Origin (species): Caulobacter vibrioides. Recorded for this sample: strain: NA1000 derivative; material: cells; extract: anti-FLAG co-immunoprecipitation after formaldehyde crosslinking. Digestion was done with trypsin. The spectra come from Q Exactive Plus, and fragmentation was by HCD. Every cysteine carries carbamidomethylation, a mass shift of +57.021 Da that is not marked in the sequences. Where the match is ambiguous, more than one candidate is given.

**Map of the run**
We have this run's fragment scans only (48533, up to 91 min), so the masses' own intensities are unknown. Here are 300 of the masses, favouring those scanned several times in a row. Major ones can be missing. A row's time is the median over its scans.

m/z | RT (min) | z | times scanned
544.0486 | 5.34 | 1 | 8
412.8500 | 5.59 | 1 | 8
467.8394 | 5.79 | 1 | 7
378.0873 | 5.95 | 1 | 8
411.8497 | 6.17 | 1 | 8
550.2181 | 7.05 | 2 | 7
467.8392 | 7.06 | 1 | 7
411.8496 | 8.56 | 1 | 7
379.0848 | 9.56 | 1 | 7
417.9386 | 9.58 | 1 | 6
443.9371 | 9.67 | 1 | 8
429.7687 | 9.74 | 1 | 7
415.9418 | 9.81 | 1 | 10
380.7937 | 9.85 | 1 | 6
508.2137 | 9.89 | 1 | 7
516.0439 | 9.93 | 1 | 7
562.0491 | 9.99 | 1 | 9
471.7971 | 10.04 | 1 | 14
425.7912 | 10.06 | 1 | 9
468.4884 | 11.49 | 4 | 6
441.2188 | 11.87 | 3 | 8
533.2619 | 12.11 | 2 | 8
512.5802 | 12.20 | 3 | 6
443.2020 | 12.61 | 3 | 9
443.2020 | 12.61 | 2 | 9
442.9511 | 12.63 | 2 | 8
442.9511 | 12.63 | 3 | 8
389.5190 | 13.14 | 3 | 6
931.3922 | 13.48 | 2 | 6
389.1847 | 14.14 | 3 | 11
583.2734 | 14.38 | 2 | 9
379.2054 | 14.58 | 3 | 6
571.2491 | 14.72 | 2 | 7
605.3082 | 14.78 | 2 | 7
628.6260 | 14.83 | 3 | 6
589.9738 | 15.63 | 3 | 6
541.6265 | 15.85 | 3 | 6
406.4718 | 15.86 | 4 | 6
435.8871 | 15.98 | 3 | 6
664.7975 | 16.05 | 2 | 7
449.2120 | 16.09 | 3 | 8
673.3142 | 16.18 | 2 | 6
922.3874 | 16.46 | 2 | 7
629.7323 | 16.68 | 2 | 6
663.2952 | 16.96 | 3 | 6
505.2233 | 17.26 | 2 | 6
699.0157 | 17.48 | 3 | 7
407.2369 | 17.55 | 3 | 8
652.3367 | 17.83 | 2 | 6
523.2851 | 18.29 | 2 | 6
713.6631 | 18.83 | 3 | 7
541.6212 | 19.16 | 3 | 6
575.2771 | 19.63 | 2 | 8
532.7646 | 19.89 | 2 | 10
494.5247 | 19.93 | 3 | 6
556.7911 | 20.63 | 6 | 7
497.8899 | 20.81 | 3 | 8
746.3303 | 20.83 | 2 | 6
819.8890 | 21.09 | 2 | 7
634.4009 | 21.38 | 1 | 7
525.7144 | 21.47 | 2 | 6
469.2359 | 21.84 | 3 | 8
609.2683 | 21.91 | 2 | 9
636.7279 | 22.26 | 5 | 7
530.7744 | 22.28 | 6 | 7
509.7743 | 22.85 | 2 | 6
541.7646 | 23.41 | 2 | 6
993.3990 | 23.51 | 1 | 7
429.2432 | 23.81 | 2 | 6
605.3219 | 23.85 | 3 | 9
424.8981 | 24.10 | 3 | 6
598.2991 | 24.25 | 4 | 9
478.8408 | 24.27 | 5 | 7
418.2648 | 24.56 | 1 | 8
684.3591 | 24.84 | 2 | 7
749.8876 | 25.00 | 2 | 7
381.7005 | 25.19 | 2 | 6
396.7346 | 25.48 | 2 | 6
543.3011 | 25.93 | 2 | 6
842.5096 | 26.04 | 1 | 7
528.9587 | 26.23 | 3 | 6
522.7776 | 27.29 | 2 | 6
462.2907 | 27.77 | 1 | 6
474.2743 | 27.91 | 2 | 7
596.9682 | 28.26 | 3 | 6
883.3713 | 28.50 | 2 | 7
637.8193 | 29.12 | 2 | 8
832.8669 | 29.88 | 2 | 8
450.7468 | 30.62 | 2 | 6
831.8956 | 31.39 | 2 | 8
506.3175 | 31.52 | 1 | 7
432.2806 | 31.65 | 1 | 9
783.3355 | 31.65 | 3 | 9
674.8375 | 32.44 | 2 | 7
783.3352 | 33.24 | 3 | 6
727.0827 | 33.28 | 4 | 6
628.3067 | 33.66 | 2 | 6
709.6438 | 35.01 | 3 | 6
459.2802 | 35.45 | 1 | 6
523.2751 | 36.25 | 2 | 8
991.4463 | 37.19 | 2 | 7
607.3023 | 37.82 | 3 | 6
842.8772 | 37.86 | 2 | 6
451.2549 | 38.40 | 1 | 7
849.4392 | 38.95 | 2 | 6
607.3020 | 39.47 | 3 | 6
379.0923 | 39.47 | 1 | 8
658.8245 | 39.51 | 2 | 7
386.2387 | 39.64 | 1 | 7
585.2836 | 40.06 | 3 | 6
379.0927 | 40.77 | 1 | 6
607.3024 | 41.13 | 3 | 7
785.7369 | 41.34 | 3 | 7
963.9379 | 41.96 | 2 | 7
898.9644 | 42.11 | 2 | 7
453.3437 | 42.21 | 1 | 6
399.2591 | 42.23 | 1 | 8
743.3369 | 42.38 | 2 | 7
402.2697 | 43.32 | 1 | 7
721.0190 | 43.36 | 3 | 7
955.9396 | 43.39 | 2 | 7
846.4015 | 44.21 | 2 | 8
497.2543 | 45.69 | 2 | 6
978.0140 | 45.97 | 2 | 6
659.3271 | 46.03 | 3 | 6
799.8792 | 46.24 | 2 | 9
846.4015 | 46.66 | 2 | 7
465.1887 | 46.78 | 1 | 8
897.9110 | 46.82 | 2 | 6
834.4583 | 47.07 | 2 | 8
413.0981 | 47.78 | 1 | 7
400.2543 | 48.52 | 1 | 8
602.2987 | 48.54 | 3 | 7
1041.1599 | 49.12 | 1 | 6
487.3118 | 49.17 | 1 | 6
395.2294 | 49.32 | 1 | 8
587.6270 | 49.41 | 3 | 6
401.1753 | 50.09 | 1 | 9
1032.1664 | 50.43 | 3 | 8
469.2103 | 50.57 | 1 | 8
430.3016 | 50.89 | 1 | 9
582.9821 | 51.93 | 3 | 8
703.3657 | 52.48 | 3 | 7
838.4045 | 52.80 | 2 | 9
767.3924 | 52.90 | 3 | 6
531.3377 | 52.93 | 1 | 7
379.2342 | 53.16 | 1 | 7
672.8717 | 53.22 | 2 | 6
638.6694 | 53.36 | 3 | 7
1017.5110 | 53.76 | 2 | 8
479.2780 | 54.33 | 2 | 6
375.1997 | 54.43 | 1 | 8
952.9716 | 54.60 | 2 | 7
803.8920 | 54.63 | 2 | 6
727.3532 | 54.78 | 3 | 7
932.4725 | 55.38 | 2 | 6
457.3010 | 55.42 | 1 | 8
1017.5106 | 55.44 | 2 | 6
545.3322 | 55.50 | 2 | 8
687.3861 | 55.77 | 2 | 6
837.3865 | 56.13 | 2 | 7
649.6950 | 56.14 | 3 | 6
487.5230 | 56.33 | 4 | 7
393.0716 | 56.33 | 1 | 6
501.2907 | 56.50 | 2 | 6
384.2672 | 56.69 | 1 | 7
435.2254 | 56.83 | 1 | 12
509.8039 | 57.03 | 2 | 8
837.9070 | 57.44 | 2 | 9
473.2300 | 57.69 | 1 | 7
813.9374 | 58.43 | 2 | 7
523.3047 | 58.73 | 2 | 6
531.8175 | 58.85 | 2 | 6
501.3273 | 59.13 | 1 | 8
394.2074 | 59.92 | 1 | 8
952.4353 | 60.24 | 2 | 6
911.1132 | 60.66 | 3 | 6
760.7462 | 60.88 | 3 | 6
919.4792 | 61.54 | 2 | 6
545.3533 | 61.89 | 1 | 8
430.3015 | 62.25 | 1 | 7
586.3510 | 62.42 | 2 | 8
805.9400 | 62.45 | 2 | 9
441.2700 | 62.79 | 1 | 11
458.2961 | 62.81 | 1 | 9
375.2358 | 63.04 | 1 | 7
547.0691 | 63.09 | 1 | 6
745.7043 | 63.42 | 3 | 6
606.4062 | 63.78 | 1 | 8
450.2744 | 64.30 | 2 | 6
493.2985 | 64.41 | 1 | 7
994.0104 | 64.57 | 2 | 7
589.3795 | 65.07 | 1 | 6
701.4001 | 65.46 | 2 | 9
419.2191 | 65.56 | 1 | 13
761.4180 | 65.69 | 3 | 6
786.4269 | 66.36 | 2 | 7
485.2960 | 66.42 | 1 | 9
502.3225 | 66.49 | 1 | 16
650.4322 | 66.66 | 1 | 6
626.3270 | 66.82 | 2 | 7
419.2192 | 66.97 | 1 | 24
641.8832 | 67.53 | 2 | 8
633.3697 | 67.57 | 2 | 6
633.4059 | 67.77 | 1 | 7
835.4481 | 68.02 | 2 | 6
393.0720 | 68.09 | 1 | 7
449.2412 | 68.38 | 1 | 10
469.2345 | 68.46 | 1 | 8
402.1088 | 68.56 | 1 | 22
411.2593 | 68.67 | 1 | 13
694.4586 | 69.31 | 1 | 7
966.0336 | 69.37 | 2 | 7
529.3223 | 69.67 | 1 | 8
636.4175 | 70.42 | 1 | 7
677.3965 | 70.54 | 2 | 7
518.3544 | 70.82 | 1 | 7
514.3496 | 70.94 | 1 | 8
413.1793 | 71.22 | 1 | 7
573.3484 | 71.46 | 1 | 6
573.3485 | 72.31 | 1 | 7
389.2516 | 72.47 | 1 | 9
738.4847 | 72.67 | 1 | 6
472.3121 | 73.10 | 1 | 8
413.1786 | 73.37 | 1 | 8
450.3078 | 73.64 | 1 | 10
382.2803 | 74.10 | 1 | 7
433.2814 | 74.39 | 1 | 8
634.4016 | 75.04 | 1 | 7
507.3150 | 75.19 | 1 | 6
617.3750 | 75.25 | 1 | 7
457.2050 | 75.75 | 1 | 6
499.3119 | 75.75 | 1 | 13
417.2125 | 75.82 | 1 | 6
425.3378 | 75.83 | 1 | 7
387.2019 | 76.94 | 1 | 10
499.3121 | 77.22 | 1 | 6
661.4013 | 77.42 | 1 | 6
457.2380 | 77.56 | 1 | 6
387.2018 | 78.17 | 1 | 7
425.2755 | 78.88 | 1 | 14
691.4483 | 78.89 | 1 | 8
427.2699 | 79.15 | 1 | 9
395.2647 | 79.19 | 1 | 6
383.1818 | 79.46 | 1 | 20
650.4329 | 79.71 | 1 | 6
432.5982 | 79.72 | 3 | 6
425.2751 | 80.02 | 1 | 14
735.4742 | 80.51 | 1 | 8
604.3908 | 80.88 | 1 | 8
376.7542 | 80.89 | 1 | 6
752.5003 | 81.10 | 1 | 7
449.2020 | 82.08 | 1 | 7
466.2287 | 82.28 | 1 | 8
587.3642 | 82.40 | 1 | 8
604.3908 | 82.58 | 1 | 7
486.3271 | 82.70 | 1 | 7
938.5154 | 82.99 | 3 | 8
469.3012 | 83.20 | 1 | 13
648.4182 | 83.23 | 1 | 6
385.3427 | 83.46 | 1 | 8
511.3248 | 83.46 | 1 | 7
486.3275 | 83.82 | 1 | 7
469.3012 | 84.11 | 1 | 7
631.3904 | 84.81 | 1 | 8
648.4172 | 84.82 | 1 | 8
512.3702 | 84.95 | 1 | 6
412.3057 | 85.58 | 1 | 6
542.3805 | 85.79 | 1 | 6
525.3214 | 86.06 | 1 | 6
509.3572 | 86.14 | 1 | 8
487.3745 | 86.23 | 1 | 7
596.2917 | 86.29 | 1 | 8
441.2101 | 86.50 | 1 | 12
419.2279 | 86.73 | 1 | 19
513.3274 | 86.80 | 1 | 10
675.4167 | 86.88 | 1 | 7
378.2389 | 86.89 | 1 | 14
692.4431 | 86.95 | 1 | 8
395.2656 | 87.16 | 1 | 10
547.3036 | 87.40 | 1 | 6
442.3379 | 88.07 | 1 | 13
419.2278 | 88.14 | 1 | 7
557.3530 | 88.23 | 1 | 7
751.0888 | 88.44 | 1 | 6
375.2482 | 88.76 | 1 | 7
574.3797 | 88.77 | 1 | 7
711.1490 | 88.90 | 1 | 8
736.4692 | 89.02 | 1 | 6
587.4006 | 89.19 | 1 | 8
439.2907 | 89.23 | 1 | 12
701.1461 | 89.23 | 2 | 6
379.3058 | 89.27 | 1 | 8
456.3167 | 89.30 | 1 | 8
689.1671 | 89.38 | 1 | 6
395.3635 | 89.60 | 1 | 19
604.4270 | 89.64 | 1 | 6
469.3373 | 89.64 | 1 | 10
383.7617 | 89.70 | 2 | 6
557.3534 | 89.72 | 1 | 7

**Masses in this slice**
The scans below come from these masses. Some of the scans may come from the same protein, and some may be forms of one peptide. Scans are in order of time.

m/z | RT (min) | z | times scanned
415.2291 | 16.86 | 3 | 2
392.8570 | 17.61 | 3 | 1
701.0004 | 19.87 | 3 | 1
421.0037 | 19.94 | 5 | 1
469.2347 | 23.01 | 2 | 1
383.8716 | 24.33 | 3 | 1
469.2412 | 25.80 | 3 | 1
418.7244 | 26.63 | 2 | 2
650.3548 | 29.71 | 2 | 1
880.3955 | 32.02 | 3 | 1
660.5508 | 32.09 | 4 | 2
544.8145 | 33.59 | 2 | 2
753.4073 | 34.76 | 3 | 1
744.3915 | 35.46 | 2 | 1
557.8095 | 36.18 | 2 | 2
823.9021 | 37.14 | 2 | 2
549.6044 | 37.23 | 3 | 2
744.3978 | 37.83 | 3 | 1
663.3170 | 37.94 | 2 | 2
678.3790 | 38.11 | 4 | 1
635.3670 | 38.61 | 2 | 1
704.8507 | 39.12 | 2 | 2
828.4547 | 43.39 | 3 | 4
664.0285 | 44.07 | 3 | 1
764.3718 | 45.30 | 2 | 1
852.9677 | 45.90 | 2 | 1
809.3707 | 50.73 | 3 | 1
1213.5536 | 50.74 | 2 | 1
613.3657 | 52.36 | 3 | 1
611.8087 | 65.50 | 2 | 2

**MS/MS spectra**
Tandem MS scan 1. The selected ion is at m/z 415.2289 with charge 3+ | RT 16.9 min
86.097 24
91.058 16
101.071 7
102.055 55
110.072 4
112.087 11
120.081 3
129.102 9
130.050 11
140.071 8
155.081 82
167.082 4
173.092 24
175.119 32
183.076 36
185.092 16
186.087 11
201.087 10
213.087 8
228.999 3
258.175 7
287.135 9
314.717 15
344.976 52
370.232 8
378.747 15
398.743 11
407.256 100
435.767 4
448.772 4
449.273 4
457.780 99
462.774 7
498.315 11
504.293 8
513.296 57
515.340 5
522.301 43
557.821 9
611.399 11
Best hit: EAETGQLALRR, probability 99%
Source protein: Threonine--tRNA ligase (thrS, B8GZS7)
What each peak is:
  407.256 y7(2+)
  457.780 y8(2+)
  513.296 y9-H2O(2+)
  102.055 a1
  522.301 y9(2+)
  183.076 b2-H2O
  175.119 y1
  86.097 immonium L/I
  173.092 a2
  378.747 y6(2+)
  314.717 y5(2+)
  186.087 int. GQ
  498.315 y4-NH3
  112.087 immonium R-NH3
  611.399 y5-NH3
  398.743 y7-NH3(2+)
  201.087 b2
  557.821 y10(2+)
  287.135 int. TGQ
  370.232 y6-NH3(2+)
  101.071 immonium Q
  258.175 y4(2+)
  515.340 y4
  449.273 y8-H2O(2+)+i
  448.772 y8-H2O(2+)

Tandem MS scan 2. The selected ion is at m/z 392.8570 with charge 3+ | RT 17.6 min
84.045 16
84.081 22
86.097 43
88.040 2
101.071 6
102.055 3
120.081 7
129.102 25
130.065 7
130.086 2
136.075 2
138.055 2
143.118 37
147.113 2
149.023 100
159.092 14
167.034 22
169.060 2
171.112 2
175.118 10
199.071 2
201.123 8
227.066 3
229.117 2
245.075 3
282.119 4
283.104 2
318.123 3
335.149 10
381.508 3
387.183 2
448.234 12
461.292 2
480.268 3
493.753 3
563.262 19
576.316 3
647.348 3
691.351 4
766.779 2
Best hit: QGNWKDLCR, probability 99%
Source protein: Threonine--tRNA ligase (thrS, B8GZS7)
What each peak is:
  86.097 immonium L/I
  84.081 immonium K-NH3
  563.262 y4
  84.045 immonium Q-NH3
  159.092 immonium W
  448.234 y3
  335.149 y2
  175.118 y1
  101.071 a1
  282.119 b3-H2O
  691.351 y5
  318.123 y2-NH3
  88.040 immonium D
  387.183 precursor-NH3(3+)
  169.060 b2-NH3
  283.104 b3-NH3

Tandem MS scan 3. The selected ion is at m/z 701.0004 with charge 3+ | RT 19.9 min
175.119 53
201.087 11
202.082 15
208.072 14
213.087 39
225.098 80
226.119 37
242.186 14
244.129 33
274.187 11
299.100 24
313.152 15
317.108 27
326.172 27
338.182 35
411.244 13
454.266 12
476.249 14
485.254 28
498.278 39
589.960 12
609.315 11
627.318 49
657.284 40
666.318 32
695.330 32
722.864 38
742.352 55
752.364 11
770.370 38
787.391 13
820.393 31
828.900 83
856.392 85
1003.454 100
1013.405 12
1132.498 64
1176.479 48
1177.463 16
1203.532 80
Best hit: GGSDKPDLKAEFNDESHVR, probability 99%
Source protein: Peptidyl-prolyl cis-trans isomerase (CCNA_01655, A0A0H3C7Y1)
What each peak is:
  1003.454 y8
  856.392 y7
  828.900 y14(2+)
  225.098 int. SH
  1203.532 y10
  1132.498 y9
  742.352 y6
  175.119 y1
  627.318 y5
  657.284 b7
  498.278 y4
  213.087 int. PD
  722.864 y12(2+)
  770.370 b8
  244.129 int. DK
  695.330 precursor-NH3(3+)
  666.318 y11(2+)
  820.393 y14-NH3(2+)
  485.254 b10(2+)
  317.108 b4
  326.172 int. PDL
  299.100 b4-H2O
  202.082 b3
  476.249 b10-H2O(2+)
  242.186 int. LK
  411.244 y3
  454.266 int. KPDL
  201.087 int. AE
  752.364 b8-H2O
  274.187 y2
  609.315 y5-H2O

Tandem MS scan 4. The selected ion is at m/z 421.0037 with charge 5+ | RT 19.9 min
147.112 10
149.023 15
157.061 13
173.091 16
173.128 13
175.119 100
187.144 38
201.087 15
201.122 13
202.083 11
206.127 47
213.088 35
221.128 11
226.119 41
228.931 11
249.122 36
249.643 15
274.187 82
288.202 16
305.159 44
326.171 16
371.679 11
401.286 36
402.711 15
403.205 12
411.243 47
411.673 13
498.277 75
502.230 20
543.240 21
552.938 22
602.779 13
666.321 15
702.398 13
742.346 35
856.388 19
Same neutral mass as scan 3, at another charge and at about the same time. Shared peaks include scan 3's b3, y1, y2, y3, y4, y6, y7 and y11(2+).
Best hit: GGSDKPDLKAEFNDESHVR, probability 99%
Source protein: Peptidyl-prolyl cis-trans isomerase (CCNA_01655, A0A0H3C7Y1)
What each peak is:
  175.119 y1
  274.187 y2
  498.277 y4
  206.127 y3(2+)
  411.243 y3
  305.159 y5-H2O(2+)
  742.346 y6
  213.088 int. PD
  552.938 y14(3+)
  502.230 y8(2+)
  856.388 y7
  173.091 int. AE-CO
  326.171 int. PDL
  201.087 int. AE
  666.321 y11(2+)
  249.643 y4(2+)
  371.679 y6(2+)
  202.083 b3

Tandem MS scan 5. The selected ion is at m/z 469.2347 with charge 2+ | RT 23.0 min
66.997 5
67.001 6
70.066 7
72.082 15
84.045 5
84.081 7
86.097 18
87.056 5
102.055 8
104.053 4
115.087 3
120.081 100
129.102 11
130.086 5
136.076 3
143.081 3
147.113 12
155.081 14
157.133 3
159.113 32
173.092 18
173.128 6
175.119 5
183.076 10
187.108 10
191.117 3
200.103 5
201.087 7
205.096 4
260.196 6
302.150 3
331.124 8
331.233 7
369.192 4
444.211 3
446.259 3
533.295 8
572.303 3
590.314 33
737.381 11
Best hit: EAFGSDALK, probability 99%
Source protein: Ribonuclease D (rnd, A0A0H3CAA2)
What each peak is:
  120.081 immonium F
  590.314 y6
  173.092 a2
  86.097 immonium L/I
  147.113 y1
  129.102 y1-H2O
  737.381 y7
  183.076 b2-H2O
  533.295 y5
  331.124 int. GSDA
  102.055 a1
  201.087 b2
  84.081 immonium K-NH3
  331.233 y3
  260.196 y2
  84.045 immonium E-H2O
  130.086 y1-NH3
  205.096 int. FG
  369.192 y7(2+)
  446.259 y4
  572.303 y6-H2O

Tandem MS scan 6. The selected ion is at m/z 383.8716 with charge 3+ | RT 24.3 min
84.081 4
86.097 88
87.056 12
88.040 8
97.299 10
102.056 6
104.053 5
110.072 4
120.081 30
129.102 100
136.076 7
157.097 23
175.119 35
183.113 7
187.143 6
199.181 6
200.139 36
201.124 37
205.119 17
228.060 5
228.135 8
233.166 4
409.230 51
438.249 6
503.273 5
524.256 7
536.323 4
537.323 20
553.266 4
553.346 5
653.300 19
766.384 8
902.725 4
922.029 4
Best hit: GVNLLEDPHR, probability 99%
Source protein: Zn-dependent protease family protein (CCNA_00311, A0A0H3C495)
What each peak is:
  129.102 a2
  86.097 immonium L/I
  409.230 y3
  200.139 int. NL-CO
  175.119 y1
  157.097 b2
  653.300 y5
  205.119 y3(2+)
  87.056 immonium N
  766.384 y6
  228.135 int. NL
  88.040 immonium D
  524.256 y4
  102.056 immonium E
  110.072 immonium H

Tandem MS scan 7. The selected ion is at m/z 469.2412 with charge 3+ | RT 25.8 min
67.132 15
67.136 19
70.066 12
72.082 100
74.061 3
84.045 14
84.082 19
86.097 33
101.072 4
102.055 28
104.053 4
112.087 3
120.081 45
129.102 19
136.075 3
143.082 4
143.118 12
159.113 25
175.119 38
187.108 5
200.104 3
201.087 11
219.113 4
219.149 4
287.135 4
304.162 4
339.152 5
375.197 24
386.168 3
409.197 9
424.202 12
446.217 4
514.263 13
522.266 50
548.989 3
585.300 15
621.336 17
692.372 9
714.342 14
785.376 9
Best hit: KAGADAAEAVFAER, probability 99%
Source protein: Zn-dependent protease family protein (CCNA_00311, A0A0H3C495)
What each peak is:
  72.082 immonium V
  522.266 y4
  120.081 b3-H2O(2+)
  175.119 y1
  102.055 immonium E
  375.197 y3
  84.082 immonium K-NH3
  621.336 y5
  585.300 b7
  714.342 b8
  84.045 immonium E-H2O
  514.263 b6
  201.087 int. AE
  785.376 b9
  692.372 y6
  287.135 y2-NH3
  219.113 int. FA
  304.162 y2
  143.082 int. AA
  200.104 int. AGA
  112.087 immonium R-NH3

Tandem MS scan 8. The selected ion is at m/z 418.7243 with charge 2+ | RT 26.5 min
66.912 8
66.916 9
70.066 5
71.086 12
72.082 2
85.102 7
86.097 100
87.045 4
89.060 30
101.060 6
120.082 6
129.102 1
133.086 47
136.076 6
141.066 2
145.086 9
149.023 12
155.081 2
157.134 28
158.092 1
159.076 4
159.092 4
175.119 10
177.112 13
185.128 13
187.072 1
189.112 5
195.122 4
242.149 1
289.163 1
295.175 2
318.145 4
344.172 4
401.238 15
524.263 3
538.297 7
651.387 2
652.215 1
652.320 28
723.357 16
Best hit: LAGAYWR, probability 99%
Source protein: Threonine--tRNA ligase (thrS, B8GZS7)
What each peak is:
  86.097 immonium L/I
  157.134 a2
  652.320 y5
  723.357 y6
  185.128 b2
  175.119 y1
  136.076 immonium Y
  159.092 immonium W
  344.172 y2-NH3
  524.263 y3
  295.175 b4-H2O
  158.092 y1-NH3
  242.149 b3

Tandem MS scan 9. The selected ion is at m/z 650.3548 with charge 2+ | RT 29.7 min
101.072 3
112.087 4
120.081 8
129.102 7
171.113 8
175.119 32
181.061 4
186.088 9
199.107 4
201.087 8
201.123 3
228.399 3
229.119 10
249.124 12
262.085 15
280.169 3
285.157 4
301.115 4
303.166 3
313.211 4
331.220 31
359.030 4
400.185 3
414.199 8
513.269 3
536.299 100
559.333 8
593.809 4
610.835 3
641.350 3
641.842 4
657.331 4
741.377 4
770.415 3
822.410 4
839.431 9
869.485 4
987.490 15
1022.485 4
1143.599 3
Best hit: LDGQVLDLDRR, probability 99%
Source protein: Threonine--tRNA ligase (thrS, B8GZS7)
What each peak is:
  536.299 y9(2+)
  175.119 y1
  331.220 y2
  229.119 b2
  186.088 int. GQ
  559.333 y4
  414.199 b4
  657.331 y5-NH3
  301.115 int. DGQ
  641.842 precursor-NH3(2+)
  112.087 immonium R-NH3
  313.211 y2-H2O
  869.485 y7-NH3
  285.157 int. GQV
  741.377 b7
  593.809 y10(2+)
  400.185 int. DGQV
  641.350 precursor-H2O(2+)
  201.123 a2
  770.415 y6-NH3
  513.269 b5
  101.072 immonium Q

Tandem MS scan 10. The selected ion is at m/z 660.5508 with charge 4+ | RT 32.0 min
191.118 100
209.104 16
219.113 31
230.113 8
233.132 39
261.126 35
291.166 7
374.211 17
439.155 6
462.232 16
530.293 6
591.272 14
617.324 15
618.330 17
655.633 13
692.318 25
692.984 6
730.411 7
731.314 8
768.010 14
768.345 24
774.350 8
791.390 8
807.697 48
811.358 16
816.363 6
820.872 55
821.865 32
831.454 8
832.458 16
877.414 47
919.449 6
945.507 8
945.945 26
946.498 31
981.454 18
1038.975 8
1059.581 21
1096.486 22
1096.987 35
Best hit: AFTQDDAHIFCREEQVTEESAR, probability 99%
Source protein: Threonine--tRNA ligase (thrS, B8GZS7)
What each peak is:
  191.118 a2
  820.872 y13(2+)
  807.697 y20(3+)
  877.414 y14(2+)
  1096.987 y18(2+)+i
  219.113 b2
  945.945 y15(2+)
  692.318 y6
  1096.486 y18(2+)
  981.454 y16(2+)
  462.232 y4
  209.104 int. AH
  591.272 y5
  791.390 y7
  230.113 int. TQ
  1038.975 y17(2+)
  919.449 y8
  692.984 y17(3+)
  439.155 int. DDAH

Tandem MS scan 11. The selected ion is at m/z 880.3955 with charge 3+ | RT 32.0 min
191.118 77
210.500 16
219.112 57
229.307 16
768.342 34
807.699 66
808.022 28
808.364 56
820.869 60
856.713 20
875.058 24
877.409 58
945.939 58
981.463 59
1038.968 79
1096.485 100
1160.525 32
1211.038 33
Same neutral mass as scan 10, at another charge and at about the same time. Recurring here: that scan's b2, y13(2+), y14(2+), y15(2+), y16(2+), y17(2+), y18(2+) and y20(3+).
Best hit: AFTQDDAHIFCREEQVTEESAR, probability 90%
Source protein: Threonine--tRNA ligase (thrS, B8GZS7)
What each peak is:
  1096.485 y18(2+)
  1038.968 y17(2+)
  191.118 a2
  807.699 y20(3+)
  820.869 y13(2+)
  981.463 y16(2+)
  945.939 y15(2+)
  877.409 y14(2+)
  219.112 b2
  1211.038 y20(2+)
  1160.525 y19(2+)
  856.713 y21(3+)

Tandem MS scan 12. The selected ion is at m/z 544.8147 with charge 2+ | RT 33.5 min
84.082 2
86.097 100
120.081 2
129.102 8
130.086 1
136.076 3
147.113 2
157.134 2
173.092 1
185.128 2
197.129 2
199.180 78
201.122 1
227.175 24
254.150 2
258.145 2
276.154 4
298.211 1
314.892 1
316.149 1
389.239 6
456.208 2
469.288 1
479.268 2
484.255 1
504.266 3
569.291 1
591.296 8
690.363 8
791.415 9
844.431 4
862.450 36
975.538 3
Best hit: LIATVSDLEK, probability 99%
Source protein: Ribonuclease D (rnd, A0A0H3CAA2)
What each peak is:
  86.097 immonium L/I
  199.180 a2
  862.450 y8
  227.175 b2
  791.415 y7
  591.296 y5
  129.102 y1-H2O
  690.363 y6
  389.239 y3
  844.431 y8-H2O
  276.154 y2
  504.266 y4
  975.538 y9
  147.113 y1
  258.145 y2-H2O
  157.134 int. IA-CO
  84.082 immonium K-NH3
  185.128 int. IA
  479.268 y9-H2O(2+)
  316.149 int. SDL
  201.122 int. TV
  130.086 y1-NH3
  298.211 b3
  173.092 int. AT

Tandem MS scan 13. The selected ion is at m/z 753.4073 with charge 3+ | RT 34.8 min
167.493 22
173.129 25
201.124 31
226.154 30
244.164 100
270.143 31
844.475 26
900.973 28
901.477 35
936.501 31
Best hit: VTSVAGAGKEAKWEGTIDLTPK, probability 60% or something else, probability 40%
Source protein: Large ribosomal subunit protein bL21 (rplU, Q9ABB2), if the peptide is right
What each peak is:
  244.164 y2
  901.477 b18(2+)+i
  201.124 b2
  270.143 b3-H2O
  936.501 y18(2+)
  226.154 y2-H2O
  900.973 b18(2+)
  844.475 y8
  173.129 a2

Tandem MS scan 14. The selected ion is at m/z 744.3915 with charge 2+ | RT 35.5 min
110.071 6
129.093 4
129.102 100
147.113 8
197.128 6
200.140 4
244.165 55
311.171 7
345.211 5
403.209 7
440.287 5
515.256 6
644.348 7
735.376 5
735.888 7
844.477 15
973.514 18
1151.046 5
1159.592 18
Best hit: EAKWEGTIDLTPK, probability 99%
Source protein: Large ribosomal subunit protein bL21 (rplU, Q9ABB2)
What each peak is:
  129.102 y1-H2O
  244.165 y2
  973.514 y9
  1159.592 y10
  844.477 y8
  147.113 y1
  311.171 b3-H2O
  644.348 y11(2+)
  735.888 precursor-NH3(2+)
  515.256 b4
  345.211 y3
  440.287 y4-H2O
  735.376 precursor-H2O(2+)
  200.140 int. AK

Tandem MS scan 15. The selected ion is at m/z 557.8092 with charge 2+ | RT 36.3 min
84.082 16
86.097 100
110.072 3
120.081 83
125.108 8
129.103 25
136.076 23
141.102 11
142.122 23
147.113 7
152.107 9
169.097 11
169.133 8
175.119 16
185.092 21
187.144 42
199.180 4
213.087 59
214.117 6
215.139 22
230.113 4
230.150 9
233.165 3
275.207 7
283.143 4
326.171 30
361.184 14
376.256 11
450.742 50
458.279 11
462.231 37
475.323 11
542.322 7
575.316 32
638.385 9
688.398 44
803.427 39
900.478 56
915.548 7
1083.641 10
Best hit: LTPDLLTGER, probability 99%
Source protein: Threonine--tRNA ligase (thrS, B8GZS7)
What each peak is:
  86.097 immonium L/I
  213.087 int. PD
  900.478 y8
  450.742 y8(2+)
  688.398 y6
  187.144 a2
  803.427 y7
  462.231 y4
  575.316 y5
  326.171 int. PDL
  215.139 b2
  185.092 int. PD-CO
  175.119 y1
  361.184 y3

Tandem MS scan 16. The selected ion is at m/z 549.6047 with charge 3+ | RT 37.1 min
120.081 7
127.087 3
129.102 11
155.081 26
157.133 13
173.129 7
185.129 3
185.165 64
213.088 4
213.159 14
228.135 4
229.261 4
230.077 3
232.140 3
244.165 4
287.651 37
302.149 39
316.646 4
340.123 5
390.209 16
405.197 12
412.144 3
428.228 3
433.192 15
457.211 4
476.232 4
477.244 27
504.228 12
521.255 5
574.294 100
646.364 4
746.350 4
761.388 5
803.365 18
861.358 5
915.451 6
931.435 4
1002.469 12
Best hit: VIPGFMAQGGDPSGTGR, probability 99%
Source protein: Peptidyl-prolyl cis-trans isomerase (CCNA_01655, A0A0H3C7Y1)
What each peak is:
  574.294 y6
  185.165 a2
  302.149 int. PGF
  287.651 y6(2+)
  477.244 y5
  155.081 int. PG
  803.365 y9
  390.209 y4
  433.192 int. PGFM
  213.159 b2
  1002.469 y11
  504.228 int. PGFMA
  120.081 immonium F
  746.350 y8
  931.435 y10
  213.088 int. DP
  457.211 y10-H2O(2+)
  230.077 int. GGD
  232.140 y2
  127.087 int. PG-CO

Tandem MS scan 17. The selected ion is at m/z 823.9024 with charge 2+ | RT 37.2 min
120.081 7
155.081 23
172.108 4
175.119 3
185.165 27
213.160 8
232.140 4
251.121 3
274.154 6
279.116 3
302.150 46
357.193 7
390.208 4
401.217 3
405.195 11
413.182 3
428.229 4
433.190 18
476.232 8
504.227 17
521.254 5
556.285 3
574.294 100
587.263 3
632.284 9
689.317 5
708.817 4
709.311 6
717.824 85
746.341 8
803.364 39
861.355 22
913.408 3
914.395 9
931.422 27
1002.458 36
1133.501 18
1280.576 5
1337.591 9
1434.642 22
Same neutral mass as scan 16, at another charge and at about the same time. Recurring here: that scan's b2, y2, y4, y6, y8, y9, y10 and y11.
Best hit: VIPGFMAQGGDPSGTGR, probability 99%
Source protein: Peptidyl-prolyl cis-trans isomerase (CCNA_01655, A0A0H3C7Y1)
What each peak is:
  574.294 y6
  717.824 y15(2+)
  302.150 int. PGF
  803.364 y9
  1002.458 y11
  931.422 y10
  185.165 a2
  155.081 int. PG
  1434.642 y15
  1133.501 y12
  433.190 int. PGFM
  504.227 int. PGFMA
  914.395 y10-NH3
  632.284 int. PGFMAQ
  1337.591 y14
  746.341 y8
  213.160 b2
  120.081 immonium F
  709.311 y15-NH3(2+)
  689.317 y7
  1280.576 y13
  390.208 y4
  708.817 y15-H2O(2+)
  232.140 y2
  913.408 y10-H2O
  175.119 y1
  251.121 int. FM-CO
  279.116 int. FM
  556.285 y6-H2O

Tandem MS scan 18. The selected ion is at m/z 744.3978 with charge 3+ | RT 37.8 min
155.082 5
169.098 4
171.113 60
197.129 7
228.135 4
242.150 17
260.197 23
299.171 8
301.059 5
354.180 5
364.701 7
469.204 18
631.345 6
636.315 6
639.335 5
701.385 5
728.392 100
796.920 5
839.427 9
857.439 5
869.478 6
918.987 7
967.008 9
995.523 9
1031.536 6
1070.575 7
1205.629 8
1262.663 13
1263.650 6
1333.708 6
Best hit: GLAGPSGVSAHNLTLQPGAQDLK, probability 90%
Source protein: Zn-dependent protease family protein (CCNA_00311, A0A0H3C495)
What each peak is:
  728.392 y7
  171.113 b2
  260.197 y2
  469.204 int. PGAQD
  242.150 b3
  1262.663 b14
  995.523 y20(2+)
  839.427 y8-NH3
  967.008 y19(2+)
  299.171 b4
  1070.575 y10
  364.701 y7(2+)
  631.345 y6
  639.335 b8
  796.920 y15(2+)
  155.082 int. GP
  228.135 int. NL

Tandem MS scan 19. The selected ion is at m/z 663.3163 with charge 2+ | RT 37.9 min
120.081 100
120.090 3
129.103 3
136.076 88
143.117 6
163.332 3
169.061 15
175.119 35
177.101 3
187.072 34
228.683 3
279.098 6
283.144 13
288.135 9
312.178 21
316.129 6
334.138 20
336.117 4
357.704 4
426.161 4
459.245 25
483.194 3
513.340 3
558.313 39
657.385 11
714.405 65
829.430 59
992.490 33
Best hit: EGFYDGVVFHR, probability 99%
Source protein: Peptidyl-prolyl cis-trans isomerase (CCNA_01655, A0A0H3C7Y1)
What each peak is:
  120.081 immonium F
  136.076 immonium Y
  714.405 y6
  829.430 y7
  558.313 y4
  175.119 y1
  187.072 b2
  992.490 y8
  459.245 y3
  312.178 y2
  334.138 b3
  169.061 b2-H2O
  657.385 y5
  279.098 int. YD
  316.129 b3-H2O
  336.117 int. YDG
  357.704 y6(2+)

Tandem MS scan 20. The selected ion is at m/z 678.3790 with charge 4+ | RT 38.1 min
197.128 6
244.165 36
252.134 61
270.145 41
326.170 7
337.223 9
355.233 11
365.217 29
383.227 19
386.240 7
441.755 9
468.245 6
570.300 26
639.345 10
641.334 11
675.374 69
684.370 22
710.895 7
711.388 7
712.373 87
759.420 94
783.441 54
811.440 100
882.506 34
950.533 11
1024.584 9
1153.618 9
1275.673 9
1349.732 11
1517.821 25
Best hit: ARGLGDAAVPATIPAPVEAAPAKAEAAPK, probability 90%
Source protein: Large ribosomal subunit protein bL21 (rplU, Q9ABB2)
What each peak is:
  811.440 b9
  759.420 y16(2+)
  712.373 b8
  675.374 y14(2+)
  252.134 int. PAT-H2O
  270.145 int. PAT
  244.165 y2
  882.506 y9
  365.217 int. PAPV
  570.300 b6
  1517.821 y16
  383.227 int. PATI
  1349.732 y14
  950.533 y20(2+)
  641.334 b7
  441.755 y9(2+)
  1153.618 y12
  1024.584 y11
  326.170 int. PVE
  710.895 y15(2+)
  386.240 y4
  468.245 int. PVEAA
  197.128 int. VP

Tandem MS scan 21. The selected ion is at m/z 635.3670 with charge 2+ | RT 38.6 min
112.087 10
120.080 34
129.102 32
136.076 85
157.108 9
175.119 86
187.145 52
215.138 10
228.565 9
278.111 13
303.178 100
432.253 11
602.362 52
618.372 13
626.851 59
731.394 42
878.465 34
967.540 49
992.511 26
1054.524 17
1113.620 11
Best hit: RGELALVLDGAR, probability 90%
Source protein: Ribonuclease D (rnd, A0A0H3CAA2)
What each peak is:
  303.178 y3
  175.119 y1
  626.851 precursor-NH3(2+)
  967.540 b9
  1113.620 y11
  112.087 immonium R-NH3
  157.108 y1-H2O
Likely also present: GGYNFEAVGLSR (2+, m/z 635.31): b3 278.111, y4 432.253, y6 602.362, y9 992.511

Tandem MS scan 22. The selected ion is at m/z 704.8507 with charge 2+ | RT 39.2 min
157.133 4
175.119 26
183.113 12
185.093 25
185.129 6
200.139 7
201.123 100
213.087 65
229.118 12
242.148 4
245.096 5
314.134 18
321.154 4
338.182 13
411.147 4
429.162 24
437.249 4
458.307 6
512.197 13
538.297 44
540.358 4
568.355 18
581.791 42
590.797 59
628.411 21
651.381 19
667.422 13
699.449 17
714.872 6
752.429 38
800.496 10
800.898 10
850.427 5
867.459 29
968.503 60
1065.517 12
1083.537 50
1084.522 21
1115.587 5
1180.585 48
Best hit: DLPDTDTITVYR, probability 99%
Source protein: Threonine--tRNA ligase (thrS, B8GZS7)
What each peak is:
  201.123 a2
  213.087 int. PD
  968.503 y8
  590.797 y10(2+)
  1083.537 y9
  1180.585 y10
  538.297 y4
  581.791 y10-H2O(2+)
  752.429 y6
  867.459 y7
  175.119 y1
  185.093 int. PD-CO
  429.162 int. PDTD
  651.381 y5
  314.134 int. PDT
  338.182 y2
  1065.517 y9-H2O
  229.118 b2
  850.427 y7-NH3
  437.249 y3
  321.154 y2-NH3

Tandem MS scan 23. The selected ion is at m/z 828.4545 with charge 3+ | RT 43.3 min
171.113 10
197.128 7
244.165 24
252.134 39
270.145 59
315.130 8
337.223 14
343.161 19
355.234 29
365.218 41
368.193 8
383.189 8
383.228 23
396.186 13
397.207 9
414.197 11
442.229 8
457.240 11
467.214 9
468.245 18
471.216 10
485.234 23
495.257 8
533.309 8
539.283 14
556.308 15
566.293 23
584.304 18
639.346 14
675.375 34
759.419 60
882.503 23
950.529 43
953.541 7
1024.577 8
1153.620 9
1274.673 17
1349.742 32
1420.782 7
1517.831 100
Relative to scan 20, the neutral mass is about 227.15 Da lighter. Recurring here: scan 20's y9, y11, y12, y14, y14(2+), y16, y16(2+) and y20(2+). Moved by the same mass: scan 20's b6 to 343.161 (b4 here), b7 to 414.197 (b5 here), b8 to 485.234 (b6 here), b9 to 584.304 (b7 here).
Best hit: GLGDAAVPATIPAPVEAAPAKAEAAPK, probability 99%
Source protein: Large ribosomal subunit protein bL21 (rplU, Q9ABB2)
What each peak is:
  1517.831 y16
  759.419 y16(2+)
  270.145 int. PAT
  950.529 y20(2+)
  365.218 int. PAPV
  252.134 int. PAT-H2O
  675.375 y14(2+)
  1349.742 y14
  244.165 y2
  485.234 b6
  882.503 y9
  566.293 b7-H2O
  383.228 int. PATI
  343.161 b4
  584.304 b7
  468.245 int. PVEAA
  556.308 a7
  396.186 b5-H2O
  414.197 b5
  457.240 a6
  171.113 b2
  1153.620 y12
  397.207 int. APVE
  315.130 int. GDAA
  1024.577 y11
  197.128 int. VP
  1420.782 y15
  953.541 y10

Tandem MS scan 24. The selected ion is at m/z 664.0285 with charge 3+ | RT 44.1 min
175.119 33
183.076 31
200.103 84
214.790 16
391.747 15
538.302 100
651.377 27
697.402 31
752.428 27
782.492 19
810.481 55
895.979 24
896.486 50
Compared with scan 22, this peptide measures about 581.38 Da heavier. Recurring here: that scan's y1, y4, y5 and y6. Shifted by that mass: scan 22's b2 to 810.481 (b7 here).
Best hit: AQIIRDLPDTDTITVYR, probability 90%
Source protein: Threonine--tRNA ligase (thrS, B8GZS7)
What each peak is:
  538.302 y4
  200.103 b2
  810.481 b7
  896.486 y15(2+)+i
  175.119 y1
  697.402 b6
  183.076 b2-NH3
  651.377 y5
  752.428 y6
  895.979 y15(2+)
  782.492 a7

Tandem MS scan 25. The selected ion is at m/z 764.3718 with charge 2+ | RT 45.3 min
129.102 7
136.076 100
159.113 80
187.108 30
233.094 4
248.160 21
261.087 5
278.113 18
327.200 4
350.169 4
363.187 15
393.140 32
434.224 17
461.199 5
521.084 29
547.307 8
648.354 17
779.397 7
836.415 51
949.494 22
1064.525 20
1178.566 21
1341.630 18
Best hit: SVYNDLGMTLADTK, probability 99%
Source protein: Threonine--tRNA ligase (thrS, B8GZS7)
What each peak is:
  136.076 immonium Y
  159.113 a2
  836.415 y8
  393.140 int. YND
  187.108 b2
  949.494 y9
  1178.566 y11
  248.160 y2
  1064.525 y10
  1341.630 y12
  278.113 int. YN
  434.224 y4
  648.354 y6
  363.187 y3
  547.307 y5
  129.102 y1-H2O
  779.397 y7
  350.169 b3
  233.094 int. MT

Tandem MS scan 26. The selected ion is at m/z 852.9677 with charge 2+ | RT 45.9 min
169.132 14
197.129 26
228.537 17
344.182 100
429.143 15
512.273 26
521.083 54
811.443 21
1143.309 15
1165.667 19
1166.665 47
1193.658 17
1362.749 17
Best hit: ARGLGDAAVPATIPAPVE, probability 60% or something else, probability 40%
Source protein: Large ribosomal subunit protein bL21 (rplU, Q9ABB2), if the peptide is right
What each peak is:
  344.182 y3
  512.273 y5
  197.129 int. VP
  811.443 b9
  1165.667 a13
  1193.658 b13
  169.132 int. VP-CO

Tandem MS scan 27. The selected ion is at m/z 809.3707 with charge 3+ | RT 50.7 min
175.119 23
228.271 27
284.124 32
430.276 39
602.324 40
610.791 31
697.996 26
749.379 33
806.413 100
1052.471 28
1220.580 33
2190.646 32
Best hit: GTLEGCSVVSESPADMGFGDAAIR, probability 90%
Source protein: TonB1 protein (tonB1, A0A0H3C912)
What each peak is:
  806.413 y8
  602.324 y6
  430.276 y4
  1220.580 y12
  749.379 y7
  284.124 int. PAD
  610.791 y12(2+)
  1052.471 y10
  175.119 y1

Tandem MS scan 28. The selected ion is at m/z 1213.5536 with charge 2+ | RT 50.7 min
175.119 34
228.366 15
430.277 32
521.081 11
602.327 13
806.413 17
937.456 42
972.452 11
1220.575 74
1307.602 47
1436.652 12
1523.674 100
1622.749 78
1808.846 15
The same neutral mass as scan 27, at another charge and at about the same time. Shared peaks include scan 27's y1, y4, y6, y8 and y12.
Best hit: GTLEGCSVVSESPADMGFGDAAIR, probability 90%
Source protein: TonB1 protein (tonB1, A0A0H3C912)
What each peak is:
  1523.674 y15
  1622.749 y16
  1220.575 y12
  1307.602 y13
  937.456 y9
  175.119 y1
  430.277 y4
  806.413 y8
  1808.846 y18
  602.327 y6
  1436.652 y14
  972.452 b10-H2O

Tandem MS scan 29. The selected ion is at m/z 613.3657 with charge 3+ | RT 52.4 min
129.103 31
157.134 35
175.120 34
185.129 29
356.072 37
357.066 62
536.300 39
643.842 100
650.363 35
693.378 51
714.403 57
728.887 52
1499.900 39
Best hit: ALLIKLDGQVLDLDRR, probability 90%
Source protein: Threonine--tRNA ligase (thrS, B8GZS7)
What each peak is:
  714.403 y12(2+)
  536.300 y9(2+)
  157.134 a2
  650.363 y11(2+)
  175.120 y1
  185.129 b2

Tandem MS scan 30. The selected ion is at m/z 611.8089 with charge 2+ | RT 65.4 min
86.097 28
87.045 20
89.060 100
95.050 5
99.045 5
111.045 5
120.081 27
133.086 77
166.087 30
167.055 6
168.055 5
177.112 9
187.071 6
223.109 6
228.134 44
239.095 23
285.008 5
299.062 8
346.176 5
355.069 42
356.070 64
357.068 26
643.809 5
Best hit: unknown

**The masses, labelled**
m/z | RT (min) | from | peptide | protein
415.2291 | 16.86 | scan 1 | EAETGQLALRR | thrS
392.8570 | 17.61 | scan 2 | QGNWKDLCR | thrS
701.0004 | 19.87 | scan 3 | GGSDKPDLKAEFNDESHVR | Peptidyl-prolyl cis-trans isomerase (A0A0H3C7Y1)
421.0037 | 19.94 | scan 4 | GGSDKPDLKAEFNDESHVR | Peptidyl-prolyl cis-trans isomerase (A0A0H3C7Y1)
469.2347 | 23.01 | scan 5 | EAFGSDALK | rnd
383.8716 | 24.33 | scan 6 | GVNLLEDPHR | Zn-dependent protease family protein (A0A0H3C495)
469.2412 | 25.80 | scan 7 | KAGADAAEAVFAER | Zn-dependent protease family protein (A0A0H3C495)
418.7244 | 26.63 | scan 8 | LAGAYWR | thrS
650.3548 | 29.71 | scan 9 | LDGQVLDLDRR | thrS
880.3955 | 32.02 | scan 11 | AFTQDDAHIFCREEQVTEESAR | thrS
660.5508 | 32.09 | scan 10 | AFTQDDAHIFCREEQVTEESAR | thrS
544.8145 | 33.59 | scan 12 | LIATVSDLEK | rnd
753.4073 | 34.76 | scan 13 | VTSVAGAGKEAKWEGTIDLTPK (uncertain) | rplU, if the peptide is right
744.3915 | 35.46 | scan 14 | EAKWEGTIDLTPK | rplU
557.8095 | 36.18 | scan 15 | LTPDLLTGER | thrS
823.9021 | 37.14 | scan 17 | VIPGFMAQGGDPSGTGR | Peptidyl-prolyl cis-trans isomerase (A0A0H3C7Y1)
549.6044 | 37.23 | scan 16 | VIPGFMAQGGDPSGTGR | Peptidyl-prolyl cis-trans isomerase (A0A0H3C7Y1)
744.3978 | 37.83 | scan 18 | GLAGPSGVSAHNLTLQPGAQDLK | Zn-dependent protease family protein (A0A0H3C495)
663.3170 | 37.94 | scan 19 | EGFYDGVVFHR | Peptidyl-prolyl cis-trans isomerase (A0A0H3C7Y1)
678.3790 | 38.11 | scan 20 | ARGLGDAAVPATIPAPVEAAPAKAEAAPK | rplU
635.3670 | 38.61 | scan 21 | RGELALVLDGAR | rnd
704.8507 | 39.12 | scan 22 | DLPDTDTITVYR | thrS
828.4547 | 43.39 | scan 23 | GLGDAAVPATIPAPVEAAPAKAEAAPK | rplU
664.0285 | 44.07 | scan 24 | AQIIRDLPDTDTITVYR | thrS
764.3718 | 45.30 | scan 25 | SVYNDLGMTLADTK | thrS
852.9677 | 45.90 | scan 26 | ARGLGDAAVPATIPAPVE (uncertain) | rplU, if the peptide is right
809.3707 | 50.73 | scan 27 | GTLEGCSVVSESPADMGFGDAAIR | tonB1
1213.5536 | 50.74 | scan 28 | GTLEGCSVVSESPADMGFGDAAIR | tonB1
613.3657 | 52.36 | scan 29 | ALLIKLDGQVLDLDRR | thrS
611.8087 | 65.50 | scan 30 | not assigned | -

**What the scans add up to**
- Scans 1, 2, 8, 9, 10, 11, 15, 22, 24, 25 and 29: 10 peptides of Threonine--tRNA ligase (thrS, B8GZS7). These scans cover residues 35-60, 162-187, 206-212, 384-405, 412-425 and 606-616 of its 655 residues.
- Scans 3, 4, 16, 17 and 19: 3 peptides of Peptidyl-prolyl cis-trans isomerase (CCNA_01655, A0A0H3C7Y1). These scans cover residues 40-86 of its 155 residues.
- Scans 5, 12 and 21: 3 peptides of Ribonuclease D (rnd, A0A0H3CAA2). These scans cover residues 327-336, 354-362 and 365-376 of its 389 residues.
- Scans 6, 7 and 18: 3 peptides of Zn-dependent protease family protein (CCNA_00311, A0A0H3C495). These scans cover residues 15-28, 273-282 and 333-355 of its 443 residues.
- Scans 14, 20 and 23: 3 peptides of Large ribosomal subunit protein bL21 (rplU, Q9ABB2). These scans cover residues 107-119 and 126-154 of its 171 residues. Scans 13 and 26 may belong here too.